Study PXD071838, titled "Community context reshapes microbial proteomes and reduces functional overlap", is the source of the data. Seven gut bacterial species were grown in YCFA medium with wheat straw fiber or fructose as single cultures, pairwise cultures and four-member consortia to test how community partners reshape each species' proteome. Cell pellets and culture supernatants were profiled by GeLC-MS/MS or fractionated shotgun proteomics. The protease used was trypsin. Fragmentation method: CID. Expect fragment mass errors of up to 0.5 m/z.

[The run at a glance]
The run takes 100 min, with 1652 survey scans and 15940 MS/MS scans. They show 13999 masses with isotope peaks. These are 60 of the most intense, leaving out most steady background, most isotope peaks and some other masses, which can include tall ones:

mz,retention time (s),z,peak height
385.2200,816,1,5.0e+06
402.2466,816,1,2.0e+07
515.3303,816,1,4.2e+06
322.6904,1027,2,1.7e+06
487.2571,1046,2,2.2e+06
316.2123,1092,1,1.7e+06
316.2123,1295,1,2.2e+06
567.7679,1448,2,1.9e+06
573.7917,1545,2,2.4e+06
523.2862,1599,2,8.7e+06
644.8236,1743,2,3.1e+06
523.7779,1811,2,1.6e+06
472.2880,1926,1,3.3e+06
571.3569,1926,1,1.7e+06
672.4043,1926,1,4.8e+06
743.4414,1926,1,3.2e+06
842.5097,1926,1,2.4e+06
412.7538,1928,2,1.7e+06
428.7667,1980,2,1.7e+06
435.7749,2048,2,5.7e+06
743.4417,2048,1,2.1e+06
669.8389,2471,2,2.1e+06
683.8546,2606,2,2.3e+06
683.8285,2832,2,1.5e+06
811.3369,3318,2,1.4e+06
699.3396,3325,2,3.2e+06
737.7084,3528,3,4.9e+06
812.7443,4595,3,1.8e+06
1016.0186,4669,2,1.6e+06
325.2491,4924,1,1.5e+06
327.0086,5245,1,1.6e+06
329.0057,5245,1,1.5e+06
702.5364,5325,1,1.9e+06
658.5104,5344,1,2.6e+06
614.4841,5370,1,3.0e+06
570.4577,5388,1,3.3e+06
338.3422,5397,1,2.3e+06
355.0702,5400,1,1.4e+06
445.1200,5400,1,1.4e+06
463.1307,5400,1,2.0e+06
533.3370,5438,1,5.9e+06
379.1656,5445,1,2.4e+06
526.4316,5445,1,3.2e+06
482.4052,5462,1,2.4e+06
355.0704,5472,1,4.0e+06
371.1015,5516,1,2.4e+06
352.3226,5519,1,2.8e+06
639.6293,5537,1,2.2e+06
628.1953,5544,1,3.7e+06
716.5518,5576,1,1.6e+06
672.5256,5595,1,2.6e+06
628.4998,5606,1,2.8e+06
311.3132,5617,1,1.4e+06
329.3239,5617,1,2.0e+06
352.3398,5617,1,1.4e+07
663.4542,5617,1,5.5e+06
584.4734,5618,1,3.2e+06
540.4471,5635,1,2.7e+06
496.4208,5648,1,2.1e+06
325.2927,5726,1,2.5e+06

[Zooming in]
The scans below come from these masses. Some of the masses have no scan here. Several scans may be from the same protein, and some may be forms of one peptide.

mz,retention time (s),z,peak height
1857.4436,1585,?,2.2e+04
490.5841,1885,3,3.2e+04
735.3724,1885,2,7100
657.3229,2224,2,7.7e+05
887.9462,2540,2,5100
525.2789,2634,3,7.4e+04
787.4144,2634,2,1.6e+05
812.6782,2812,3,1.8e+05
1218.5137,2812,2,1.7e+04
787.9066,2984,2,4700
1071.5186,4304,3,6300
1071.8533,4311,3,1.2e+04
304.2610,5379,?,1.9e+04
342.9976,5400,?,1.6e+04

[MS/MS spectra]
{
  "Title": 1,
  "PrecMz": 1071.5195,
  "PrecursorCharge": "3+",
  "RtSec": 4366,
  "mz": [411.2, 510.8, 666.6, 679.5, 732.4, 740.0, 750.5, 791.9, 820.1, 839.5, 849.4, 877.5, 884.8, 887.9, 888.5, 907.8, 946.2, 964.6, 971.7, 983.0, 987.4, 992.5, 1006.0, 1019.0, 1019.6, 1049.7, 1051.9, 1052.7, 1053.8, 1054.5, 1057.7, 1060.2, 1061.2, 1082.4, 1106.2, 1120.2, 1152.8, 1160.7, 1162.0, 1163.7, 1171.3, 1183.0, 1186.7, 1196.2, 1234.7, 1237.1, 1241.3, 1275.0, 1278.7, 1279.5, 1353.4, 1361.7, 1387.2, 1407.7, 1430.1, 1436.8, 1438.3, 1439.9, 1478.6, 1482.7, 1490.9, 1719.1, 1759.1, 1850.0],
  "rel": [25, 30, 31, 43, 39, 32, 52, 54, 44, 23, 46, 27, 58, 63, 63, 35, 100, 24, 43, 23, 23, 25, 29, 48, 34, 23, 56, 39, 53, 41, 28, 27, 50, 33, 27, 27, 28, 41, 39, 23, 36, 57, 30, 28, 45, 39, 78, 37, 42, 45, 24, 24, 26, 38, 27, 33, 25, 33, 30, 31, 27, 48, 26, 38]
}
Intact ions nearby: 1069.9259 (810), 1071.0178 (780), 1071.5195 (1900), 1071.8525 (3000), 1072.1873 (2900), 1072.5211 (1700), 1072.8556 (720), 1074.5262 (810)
Match: DLTLTINTSNSYDPSINEANAEVSTASGLSK (strong, 90%)
Protein: Ig-like domain (Group 3) (SAMN02745229_03264, A0A1M6C3D4, Butyrivibrio fibrisolvens)
Annotation:
750.5  y8
839.5  y17++
849.4  y9
887.9  y18++
1049.7  y11
1082.4  b20++
1160.7  b11
1163.7  y12
1171.3  y23++
1183.0  b22++
1234.7  y13
1278.7  y25++
1361.7  b26++
1850.0  b17

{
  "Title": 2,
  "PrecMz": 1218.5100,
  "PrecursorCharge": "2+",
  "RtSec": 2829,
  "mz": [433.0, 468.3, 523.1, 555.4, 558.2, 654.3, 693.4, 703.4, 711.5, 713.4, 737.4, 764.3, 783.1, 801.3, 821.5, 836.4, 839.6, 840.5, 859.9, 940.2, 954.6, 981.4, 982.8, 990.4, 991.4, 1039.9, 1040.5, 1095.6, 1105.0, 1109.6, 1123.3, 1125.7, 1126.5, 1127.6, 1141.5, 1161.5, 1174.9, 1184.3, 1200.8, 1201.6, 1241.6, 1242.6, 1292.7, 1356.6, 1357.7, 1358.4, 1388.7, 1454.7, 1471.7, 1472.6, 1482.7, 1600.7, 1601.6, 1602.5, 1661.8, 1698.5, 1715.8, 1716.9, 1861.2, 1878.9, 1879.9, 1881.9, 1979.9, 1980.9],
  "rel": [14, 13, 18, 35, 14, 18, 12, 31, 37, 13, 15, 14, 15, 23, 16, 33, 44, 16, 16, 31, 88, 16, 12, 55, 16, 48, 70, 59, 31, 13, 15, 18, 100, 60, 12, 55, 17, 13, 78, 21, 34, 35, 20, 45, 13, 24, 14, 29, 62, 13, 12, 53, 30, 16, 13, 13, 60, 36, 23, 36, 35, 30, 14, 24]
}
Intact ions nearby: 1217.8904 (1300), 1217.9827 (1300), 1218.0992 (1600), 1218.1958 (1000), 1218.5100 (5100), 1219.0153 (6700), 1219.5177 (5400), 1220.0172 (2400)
Match: DIEVTYDEDDDGDDKGVSGTYK (very strong, 99%)
Protein: Ig-like domain (Group 3) (SAMN02745229_03264, A0A1M6C3D4, Butyrivibrio fibrisolvens)
Annotation:
468.3  y4
555.4  y5
654.3  y6
693.4  a6 or y7-H2O
703.4  b6-H2O
711.5  y7
821.5  y8-H2O
836.4  b7
839.6  y8
840.5  y8 isotope
940.2  y17++
954.6  y9
990.4  y18++
1039.9  y19++
1109.6  y11-NH3
1126.5  y11
1127.6  y11 isotope
1161.5  y21++
1241.6  y12
1356.6  y13
1357.7  y13 isotope
1471.7  y14
1472.6  y14 isotope
1482.7  b13
1600.7  y15
1601.6  y15 isotope
1715.8  y16
1716.9  y16 isotope
1878.9  y17
1879.9  y17 isotope
1881.9  b17
1979.9  y18

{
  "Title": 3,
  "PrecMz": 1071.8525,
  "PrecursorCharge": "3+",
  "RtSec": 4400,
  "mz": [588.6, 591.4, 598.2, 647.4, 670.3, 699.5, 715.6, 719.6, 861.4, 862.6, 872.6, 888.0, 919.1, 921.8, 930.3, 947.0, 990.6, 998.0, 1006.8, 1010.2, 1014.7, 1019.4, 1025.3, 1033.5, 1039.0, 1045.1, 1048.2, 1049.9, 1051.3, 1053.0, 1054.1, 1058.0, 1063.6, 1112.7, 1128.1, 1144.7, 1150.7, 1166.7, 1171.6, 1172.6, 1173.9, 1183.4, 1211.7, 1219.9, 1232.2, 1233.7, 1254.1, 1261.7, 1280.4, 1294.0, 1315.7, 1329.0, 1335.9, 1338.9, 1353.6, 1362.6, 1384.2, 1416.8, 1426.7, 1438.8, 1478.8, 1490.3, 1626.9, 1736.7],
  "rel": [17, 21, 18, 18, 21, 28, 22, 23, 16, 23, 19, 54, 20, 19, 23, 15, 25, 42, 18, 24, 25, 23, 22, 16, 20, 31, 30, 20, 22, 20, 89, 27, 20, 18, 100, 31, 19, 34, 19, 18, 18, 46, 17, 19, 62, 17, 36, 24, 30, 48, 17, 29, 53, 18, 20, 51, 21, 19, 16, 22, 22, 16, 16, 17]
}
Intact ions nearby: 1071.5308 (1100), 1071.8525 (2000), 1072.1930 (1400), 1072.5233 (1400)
Match: DLTLTINTSNSYDPSIN[Deamidated]EANAEVSTASGLSK (very weak, 20%) or DLTLTINTSNSYDPSINEAN[Deamidated]AEVSTASGLSK (very weak, 20%) or DLTLTINTSNSYDPSINEANAEVSTASGLSK via the M+1 peak (very weak, 10%) or DLTLTINTSN[Deamidated]SYDPSINEANAEVSTASGLSK (very weak, 5%) or none of these (weak, 45%)
Protein: Ig-like domain (Group 3) (SAMN02745229_03264, A0A1M6C3D4, Butyrivibrio fibrisolvens), if the peptide is right
Annotation, taking the likeliest candidate:
872.6  b8
990.6  b18++
1128.1  y22++
1171.6  y23++
1183.4  b22++
1335.9  y26++
1362.6  b26++
1438.8  b13
1478.8  y15

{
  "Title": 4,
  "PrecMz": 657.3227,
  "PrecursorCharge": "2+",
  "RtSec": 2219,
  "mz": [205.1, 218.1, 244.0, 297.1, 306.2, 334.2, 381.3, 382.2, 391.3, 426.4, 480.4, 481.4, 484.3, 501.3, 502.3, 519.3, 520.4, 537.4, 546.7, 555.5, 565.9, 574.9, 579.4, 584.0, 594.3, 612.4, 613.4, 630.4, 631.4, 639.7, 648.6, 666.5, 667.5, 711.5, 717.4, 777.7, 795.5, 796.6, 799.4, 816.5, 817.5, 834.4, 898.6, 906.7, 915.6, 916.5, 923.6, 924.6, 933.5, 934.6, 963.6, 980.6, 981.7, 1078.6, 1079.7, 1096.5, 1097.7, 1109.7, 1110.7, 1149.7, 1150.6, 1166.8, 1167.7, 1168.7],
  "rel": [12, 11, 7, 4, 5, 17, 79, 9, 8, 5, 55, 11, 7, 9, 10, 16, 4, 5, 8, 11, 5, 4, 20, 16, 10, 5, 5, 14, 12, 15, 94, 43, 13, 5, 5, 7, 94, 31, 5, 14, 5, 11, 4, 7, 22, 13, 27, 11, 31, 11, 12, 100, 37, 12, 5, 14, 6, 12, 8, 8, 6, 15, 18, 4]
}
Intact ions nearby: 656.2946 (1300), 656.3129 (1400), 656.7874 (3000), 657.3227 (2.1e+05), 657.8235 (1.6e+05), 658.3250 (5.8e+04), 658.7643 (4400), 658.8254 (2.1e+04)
Match: FGEGQESVVYAK (very strong, 99%)
Protein: Ig-like domain (Group 3) (SAMN02745229_03264, A0A1M6C3D4, Butyrivibrio fibrisolvens)
Annotation:
205.1  b2
218.1  y2
306.2  a3
334.2  b3
381.3  y3
382.2  y3 isotope
391.3  b4
480.4  y4
481.4  y4 isotope
501.3  b5-H2O
502.3  b5-NH3
519.3  b5
520.4  b5 isotope
555.5  y10++
574.9  y11-H2O++
579.4  y5
584.0  y11++
630.4  b6-H2O
648.6  precursor-H2O++
666.5  y6
667.5  y6 isotope
717.4  b7-H2O
795.5  y7
796.6  y7 isotope
816.5  b8-H2O
834.4  b8
906.7  y8-NH3
915.6  b9-H2O
923.6  y8
924.6  y8 isotope
933.5  b9
934.6  b9 isotope
963.6  y9-NH3
980.6  y9
981.7  y9 isotope
1078.6  b10-H2O
1096.5  b10
1097.7  b10 isotope
1109.7  y10
1110.7  y10 isotope
1149.7  y11-NH3 or b11-H2O
1166.8  y11
1167.7  b11
1168.7  b11 isotope

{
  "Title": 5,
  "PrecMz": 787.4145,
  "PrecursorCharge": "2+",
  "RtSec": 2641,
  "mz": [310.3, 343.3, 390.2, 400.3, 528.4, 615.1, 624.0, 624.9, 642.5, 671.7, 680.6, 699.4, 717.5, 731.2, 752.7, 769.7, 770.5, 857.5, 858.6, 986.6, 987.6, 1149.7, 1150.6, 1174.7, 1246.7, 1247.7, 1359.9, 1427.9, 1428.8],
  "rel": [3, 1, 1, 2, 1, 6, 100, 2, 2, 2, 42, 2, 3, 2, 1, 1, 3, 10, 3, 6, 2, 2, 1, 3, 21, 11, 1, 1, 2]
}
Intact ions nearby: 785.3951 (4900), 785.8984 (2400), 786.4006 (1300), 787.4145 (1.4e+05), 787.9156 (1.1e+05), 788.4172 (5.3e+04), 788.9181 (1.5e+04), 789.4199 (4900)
Match: ITLPYESQNQGPVK (very strong, 99%)
Protein: Ig-like domain (Group 3) (SAMN02745229_03264, A0A1M6C3D4, Butyrivibrio fibrisolvens)
Annotation:
310.3  b3-H2O
343.3  y3
400.3  y4
528.4  y5
615.1  y11-H2O++
624.0  y11++
642.5  y6
680.6  y12++
699.4  b6-H2O
717.5  b6
770.5  y7
857.5  y8
858.6  y8 isotope
986.6  y9
987.6  y9 isotope
1149.7  y10
1150.6  y10 isotope
1174.7  b10
1246.7  y11
1247.7  y11 isotope
1427.9  b13

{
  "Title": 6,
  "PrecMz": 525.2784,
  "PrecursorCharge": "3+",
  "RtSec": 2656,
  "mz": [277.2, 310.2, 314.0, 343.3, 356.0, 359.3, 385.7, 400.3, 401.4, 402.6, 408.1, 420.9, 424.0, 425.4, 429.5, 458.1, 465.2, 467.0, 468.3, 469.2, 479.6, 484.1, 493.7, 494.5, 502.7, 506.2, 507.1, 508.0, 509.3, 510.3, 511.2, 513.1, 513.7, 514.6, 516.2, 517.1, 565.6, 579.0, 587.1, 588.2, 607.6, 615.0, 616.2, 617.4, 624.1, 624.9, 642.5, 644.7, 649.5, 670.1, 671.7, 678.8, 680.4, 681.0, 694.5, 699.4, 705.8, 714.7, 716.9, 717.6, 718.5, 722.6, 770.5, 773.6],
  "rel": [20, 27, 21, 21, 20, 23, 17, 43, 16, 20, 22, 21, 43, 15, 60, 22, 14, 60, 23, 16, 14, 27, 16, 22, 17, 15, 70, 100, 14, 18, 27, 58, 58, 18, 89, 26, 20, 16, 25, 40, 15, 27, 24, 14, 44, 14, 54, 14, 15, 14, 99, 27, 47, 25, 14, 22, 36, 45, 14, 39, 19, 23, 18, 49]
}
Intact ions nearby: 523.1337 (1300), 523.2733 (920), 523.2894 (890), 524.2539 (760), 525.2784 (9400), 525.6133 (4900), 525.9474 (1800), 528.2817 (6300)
The same neutral mass as scan 5, at another charge and at about the same time. Shared peaks include that scan's b6, y3, y4, y6, y7, y11++ and y12++.
Match: ITLPYESQNQGPVK (very strong, 99%)
Protein: Ig-like domain (Group 3) (SAMN02745229_03264, A0A1M6C3D4, Butyrivibrio fibrisolvens)
Annotation:
343.3  y3
385.7  y7++
400.3  y4
401.4  y4 isotope
425.4  b4
429.5  y8++
467.0  b8++
493.7  y9++
588.2  b10++ or b5
624.1  y11++
642.5  y6
680.4  y12++
699.4  b6-H2O
714.7  b13++
717.6  b6
718.5  b6 isotope
770.5  y7

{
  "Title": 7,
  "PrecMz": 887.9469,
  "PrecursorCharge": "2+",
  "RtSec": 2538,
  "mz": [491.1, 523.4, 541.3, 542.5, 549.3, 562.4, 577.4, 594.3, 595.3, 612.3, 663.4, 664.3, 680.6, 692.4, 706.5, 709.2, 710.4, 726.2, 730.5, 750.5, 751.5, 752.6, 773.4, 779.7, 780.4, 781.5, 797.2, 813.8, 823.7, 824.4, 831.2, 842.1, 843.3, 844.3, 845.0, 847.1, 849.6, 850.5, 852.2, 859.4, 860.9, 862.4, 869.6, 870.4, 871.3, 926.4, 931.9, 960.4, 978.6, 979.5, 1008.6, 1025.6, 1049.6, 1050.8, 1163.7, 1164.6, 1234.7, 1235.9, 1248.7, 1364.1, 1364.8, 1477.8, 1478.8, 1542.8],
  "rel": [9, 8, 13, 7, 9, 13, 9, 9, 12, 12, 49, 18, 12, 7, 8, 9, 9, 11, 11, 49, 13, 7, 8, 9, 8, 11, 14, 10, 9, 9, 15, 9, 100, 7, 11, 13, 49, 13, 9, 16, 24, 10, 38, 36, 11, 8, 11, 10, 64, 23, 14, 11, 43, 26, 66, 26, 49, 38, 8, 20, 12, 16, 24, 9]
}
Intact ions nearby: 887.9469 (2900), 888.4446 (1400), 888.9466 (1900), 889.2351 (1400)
Against scan 1, this peptide measures about 1437.66 Da lighter. Recurring here: scan 1's y8, y9, y11, y12 and y13.
Match: PSINEANAEVSTASGLSK (very strong, 99%)
Protein: Ig-like domain (Group 3) (SAMN02745229_03264, A0A1M6C3D4, Butyrivibrio fibrisolvens)
Annotation:
523.4  b5-H2O
541.3  b5
562.4  y6
594.3  b6-H2O
595.3  b6-NH3
612.3  b6
663.4  y7
664.3  y7 isotope
750.5  y8
751.5  y8 isotope
849.6  y9
850.5  y9 isotope
926.4  b9
978.6  y10
979.5  y10 isotope
1008.6  b10-NH3
1025.6  b10
1049.6  y11
1050.8  y11 isotope
1163.7  y12
1164.6  y12 isotope
1234.7  y13
1477.8  y15

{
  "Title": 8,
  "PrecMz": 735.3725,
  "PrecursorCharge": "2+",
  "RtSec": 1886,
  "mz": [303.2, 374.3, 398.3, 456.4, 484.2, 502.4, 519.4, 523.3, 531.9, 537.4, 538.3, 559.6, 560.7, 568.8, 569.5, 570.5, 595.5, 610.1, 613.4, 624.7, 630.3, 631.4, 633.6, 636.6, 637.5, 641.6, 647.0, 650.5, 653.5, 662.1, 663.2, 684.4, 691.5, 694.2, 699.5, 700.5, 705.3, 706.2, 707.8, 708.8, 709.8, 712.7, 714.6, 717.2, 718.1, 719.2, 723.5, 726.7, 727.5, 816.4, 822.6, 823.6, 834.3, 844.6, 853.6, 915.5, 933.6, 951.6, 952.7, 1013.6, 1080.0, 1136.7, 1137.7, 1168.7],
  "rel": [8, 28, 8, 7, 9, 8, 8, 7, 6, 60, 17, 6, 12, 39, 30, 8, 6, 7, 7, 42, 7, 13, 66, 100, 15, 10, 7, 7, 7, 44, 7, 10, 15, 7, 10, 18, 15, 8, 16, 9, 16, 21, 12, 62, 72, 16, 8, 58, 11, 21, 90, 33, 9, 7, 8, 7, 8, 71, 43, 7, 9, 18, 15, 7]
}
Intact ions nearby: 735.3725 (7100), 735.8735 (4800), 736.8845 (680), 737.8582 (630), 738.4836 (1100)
Relative to scan 4, this peptide measures about 156.10 Da heavier. Shared peaks include that scan's b8. Shifted by that mass: that scan's y2 to 374.3 (y3 here), y3 to 537.4 (y4 here), y4 to 636.6 (y5 here), y6 to 822.6 (y7 here), y7 to 951.6 (y8 here).
Match: FGEGQESVVYAKR (very strong, 99%)
Protein: Ig-like domain (Group 3) (SAMN02745229_03264, A0A1M6C3D4, Butyrivibrio fibrisolvens)
Annotation:
303.2  y2
374.3  y3
502.4  b5-NH3
519.4  y4-H2O or b5
537.4  y4
538.3  y4 isotope
568.8  y10++
630.3  b6-H2O
631.4  b6-NH3
633.6  y11++
636.6  y5
637.5  y5 isotope
662.1  y12++
726.7  precursor-H2O++
816.4  b8-H2O
822.6  y7
823.6  y7 isotope
834.3  b8
915.5  b9-H2O
951.6  y8
952.7  y8 isotope
1136.7  y10
1137.7  y10 isotope

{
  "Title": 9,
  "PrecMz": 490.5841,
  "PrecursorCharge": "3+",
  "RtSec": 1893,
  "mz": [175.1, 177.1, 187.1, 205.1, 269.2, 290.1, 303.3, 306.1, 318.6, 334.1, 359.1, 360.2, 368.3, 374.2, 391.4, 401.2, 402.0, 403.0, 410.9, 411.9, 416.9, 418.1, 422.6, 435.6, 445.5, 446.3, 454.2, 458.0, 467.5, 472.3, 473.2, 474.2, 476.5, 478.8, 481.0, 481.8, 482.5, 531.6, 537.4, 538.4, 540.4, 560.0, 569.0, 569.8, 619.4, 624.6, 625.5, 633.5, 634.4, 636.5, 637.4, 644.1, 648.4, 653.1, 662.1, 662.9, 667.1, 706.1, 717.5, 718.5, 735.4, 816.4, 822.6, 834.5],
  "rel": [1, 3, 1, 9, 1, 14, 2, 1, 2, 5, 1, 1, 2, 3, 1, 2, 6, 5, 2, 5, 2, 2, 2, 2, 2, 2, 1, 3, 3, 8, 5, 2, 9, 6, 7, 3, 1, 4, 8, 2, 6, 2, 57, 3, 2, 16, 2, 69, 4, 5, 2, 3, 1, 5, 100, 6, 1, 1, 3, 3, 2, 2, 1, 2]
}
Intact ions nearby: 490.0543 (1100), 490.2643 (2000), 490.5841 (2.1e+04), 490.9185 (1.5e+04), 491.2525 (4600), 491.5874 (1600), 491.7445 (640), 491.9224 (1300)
Same neutral mass as scan 8, at another charge and at about the same time. Shared peaks include that scan's y3, y4, y5, y10++, y11++ and y12++.
Match: FGEGQESVVYAKR (very strong, 99%)
Protein: Ig-like domain (Group 3) (SAMN02745229_03264, A0A1M6C3D4, Butyrivibrio fibrisolvens)
Annotation:
177.1  a2
205.1  b2
334.1  b3
374.2  y3
411.9  y7++
476.5  y8++
537.4  y4
538.4  y4 isotope
569.0  y10++
619.4  y5-NH3
624.6  y11-H2O++
633.5  y11++
636.5  y5
637.4  y5 isotope
662.1  y12++

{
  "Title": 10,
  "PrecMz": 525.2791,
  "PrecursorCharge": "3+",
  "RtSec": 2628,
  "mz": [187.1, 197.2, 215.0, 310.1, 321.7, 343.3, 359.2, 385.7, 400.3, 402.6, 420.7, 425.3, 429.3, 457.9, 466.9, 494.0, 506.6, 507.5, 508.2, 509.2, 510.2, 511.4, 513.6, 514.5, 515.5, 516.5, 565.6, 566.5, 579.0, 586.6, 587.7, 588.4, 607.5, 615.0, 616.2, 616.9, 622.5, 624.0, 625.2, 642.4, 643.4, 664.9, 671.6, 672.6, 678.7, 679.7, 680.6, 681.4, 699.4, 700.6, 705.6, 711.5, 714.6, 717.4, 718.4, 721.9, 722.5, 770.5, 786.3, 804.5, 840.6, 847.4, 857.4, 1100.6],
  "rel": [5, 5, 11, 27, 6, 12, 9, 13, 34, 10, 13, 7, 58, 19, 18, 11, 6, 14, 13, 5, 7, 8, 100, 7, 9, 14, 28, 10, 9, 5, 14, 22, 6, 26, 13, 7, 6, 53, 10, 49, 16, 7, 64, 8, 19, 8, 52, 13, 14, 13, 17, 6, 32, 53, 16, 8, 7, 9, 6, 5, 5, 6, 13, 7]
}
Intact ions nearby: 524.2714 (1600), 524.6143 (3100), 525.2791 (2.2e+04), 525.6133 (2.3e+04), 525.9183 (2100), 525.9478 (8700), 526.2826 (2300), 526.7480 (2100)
The same neutral mass as scan 5, in a different charge state and at about the same time. Recurring here: scan 5's b6, y3, y4, y6, y7, y8, y11++ and y12++.
Match: ITLPYESQNQGPVK (very strong, 99%)
Protein: Ig-like domain (Group 3) (SAMN02745229_03264, A0A1M6C3D4, Butyrivibrio fibrisolvens)
Annotation:
187.1  a2
197.2  b2-H2O
215.0  b2
321.7  y6++
343.3  y3
385.7  y7++
400.3  y4
425.3  b4
429.3  y8++
457.9  b8-H2O++
466.9  b8++
494.0  y9++
511.4  y5-NH3
579.0  b10-H2O++
587.7  b10++
588.4  b5
607.5  b11-H2O++
615.0  y11-H2O++
624.0  y11++
642.4  y6
643.4  y6 isotope
664.9  b12++
671.6  y12-H2O++
680.6  y12++
699.4  b6-H2O
705.6  b13-H2O++
714.6  b13++
717.4  b6
718.4  b6 isotope
770.5  y7
804.5  b7
857.4  y8

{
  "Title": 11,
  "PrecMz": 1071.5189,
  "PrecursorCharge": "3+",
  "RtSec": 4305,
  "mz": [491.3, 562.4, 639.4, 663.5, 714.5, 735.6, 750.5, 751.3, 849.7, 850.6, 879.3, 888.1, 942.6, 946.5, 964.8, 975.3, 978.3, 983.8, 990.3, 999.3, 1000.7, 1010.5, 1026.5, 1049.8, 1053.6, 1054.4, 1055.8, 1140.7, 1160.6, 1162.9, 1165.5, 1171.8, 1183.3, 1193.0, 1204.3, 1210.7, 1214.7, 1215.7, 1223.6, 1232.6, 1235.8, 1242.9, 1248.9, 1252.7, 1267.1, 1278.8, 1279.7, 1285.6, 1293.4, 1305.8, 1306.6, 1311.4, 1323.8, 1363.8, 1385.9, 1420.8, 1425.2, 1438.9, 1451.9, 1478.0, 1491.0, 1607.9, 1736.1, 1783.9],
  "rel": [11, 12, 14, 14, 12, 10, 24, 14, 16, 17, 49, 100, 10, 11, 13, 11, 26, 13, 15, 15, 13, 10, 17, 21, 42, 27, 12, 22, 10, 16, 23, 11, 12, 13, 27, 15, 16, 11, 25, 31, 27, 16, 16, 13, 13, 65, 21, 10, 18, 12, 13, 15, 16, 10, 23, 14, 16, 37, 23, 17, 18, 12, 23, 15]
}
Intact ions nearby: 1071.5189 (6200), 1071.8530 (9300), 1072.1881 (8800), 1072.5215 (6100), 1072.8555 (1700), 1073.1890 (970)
Same precursor as scan 1. Recurring here: that scan's y8, y9, y11, y18++ and y25++.
Match: DLTLTINTSNSYDPSINEANAEVSTASGLSK (strong, 90%)
Protein: Ig-like domain (Group 3) (SAMN02745229_03264, A0A1M6C3D4, Butyrivibrio fibrisolvens)
Annotation:
491.3  y5
663.5  y7
750.5  y8
849.7  y9
879.3  y18-H2O++
888.1  y18++
990.3  b18++
1049.8  y11
1055.8  b10-H2O
1278.8  y25++
1305.8  b12-H2O
1323.8  b12
1363.8  y14
1385.9  y27++
1420.8  b13-H2O
1438.9  b13
1478.0  y15
1736.1  b16

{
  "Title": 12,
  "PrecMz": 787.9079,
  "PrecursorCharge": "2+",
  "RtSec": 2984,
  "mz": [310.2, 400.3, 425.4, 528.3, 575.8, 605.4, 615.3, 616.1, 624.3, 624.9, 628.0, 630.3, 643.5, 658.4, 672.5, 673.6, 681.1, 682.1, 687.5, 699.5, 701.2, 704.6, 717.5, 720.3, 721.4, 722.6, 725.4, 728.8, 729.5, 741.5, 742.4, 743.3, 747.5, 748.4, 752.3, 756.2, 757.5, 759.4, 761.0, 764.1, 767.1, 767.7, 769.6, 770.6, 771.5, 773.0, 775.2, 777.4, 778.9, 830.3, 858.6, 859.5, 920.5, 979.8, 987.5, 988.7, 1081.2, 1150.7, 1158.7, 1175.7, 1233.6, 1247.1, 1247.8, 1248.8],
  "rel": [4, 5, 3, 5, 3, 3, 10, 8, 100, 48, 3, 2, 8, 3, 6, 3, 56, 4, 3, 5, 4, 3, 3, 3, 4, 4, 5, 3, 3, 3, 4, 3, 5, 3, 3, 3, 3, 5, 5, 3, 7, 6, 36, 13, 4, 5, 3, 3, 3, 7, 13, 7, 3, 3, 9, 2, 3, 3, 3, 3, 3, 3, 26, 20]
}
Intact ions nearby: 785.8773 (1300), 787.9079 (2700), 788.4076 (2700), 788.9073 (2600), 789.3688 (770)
Relative to scan 10, this peptide measures about 0.99 Da heavier. Recurring here: scan 10's b4, b6, y4, y11++ and y12++.
Match: ITLPYESQN[Deamidated]QGPVK (moderate, 75%) or ITLPYESQNQ[Deamidated]GPVK (very weak, 10%) or ITLPYESQ[Deamidated]NQGPVK (very weak, 10%)
The site of the modification is ambiguous.
Protein: Ig-like domain (Group 3) (SAMN02745229_03264, A0A1M6C3D4, Butyrivibrio fibrisolvens)
Annotation, taking the likeliest candidate:
310.2  b3-H2O
400.3  y4
425.4  b4
528.3  y5
615.3  y11-H2O++
624.3  y11++
643.5  y6
681.1  y12++
699.5  b6-H2O
717.5  b6
858.6  y8
859.5  y8 isotope
987.5  y9
988.7  y9 isotope
1150.7  y10
1158.7  b10-NH3
1175.7  b10
1247.8  y11
1248.8  y11 isotope

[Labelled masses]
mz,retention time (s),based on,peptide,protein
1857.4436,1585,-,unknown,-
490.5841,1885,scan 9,FGEGQESVVYAKR,Ig-like domain (Group 3) (A0A1M6C3D4)
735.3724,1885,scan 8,FGEGQESVVYAKR,Ig-like domain (Group 3) (A0A1M6C3D4)
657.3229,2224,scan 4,FGEGQESVVYAK,Ig-like domain (Group 3) (A0A1M6C3D4)
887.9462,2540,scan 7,PSINEANAEVSTASGLSK,Ig-like domain (Group 3) (A0A1M6C3D4)
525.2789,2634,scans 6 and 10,ITLPYESQNQGPVK,Ig-like domain (Group 3) (A0A1M6C3D4)
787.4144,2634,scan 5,ITLPYESQNQGPVK,Ig-like domain (Group 3) (A0A1M6C3D4)
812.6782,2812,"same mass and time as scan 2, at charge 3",DIEVTYDEDDDGDDKGVSGTYK,Ig-like domain (Group 3) (A0A1M6C3D4)
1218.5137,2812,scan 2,DIEVTYDEDDDGDDKGVSGTYK,Ig-like domain (Group 3) (A0A1M6C3D4)
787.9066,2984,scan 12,ITLPYESQN[Deamidated]QGPVK (site uncertain),Ig-like domain (Group 3) (A0A1M6C3D4)
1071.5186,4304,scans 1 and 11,DLTLTINTSNSYDPSINEANAEVSTASGLSK,Ig-like domain (Group 3) (A0A1M6C3D4)
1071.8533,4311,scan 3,DLTLTINTSNSYDPSIN[Deamidated]EANAEVSTASGLSK (only a guess),"Ig-like domain (Group 3) (A0A1M6C3D4), if the peptide is right"
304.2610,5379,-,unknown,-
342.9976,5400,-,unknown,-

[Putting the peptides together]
- Scans 1, 2, 4, 5, 6, 7, 8, 9, 10, 11 and 12: 6 peptides of Ig-like domain (Group 3) (SAMN02745229_03264, A0A1M6C3D4, Butyrivibrio fibrisolvens). These scans cover residues 442-507 and 541-554 of its 1418 residues. Scan 3 may belong here too.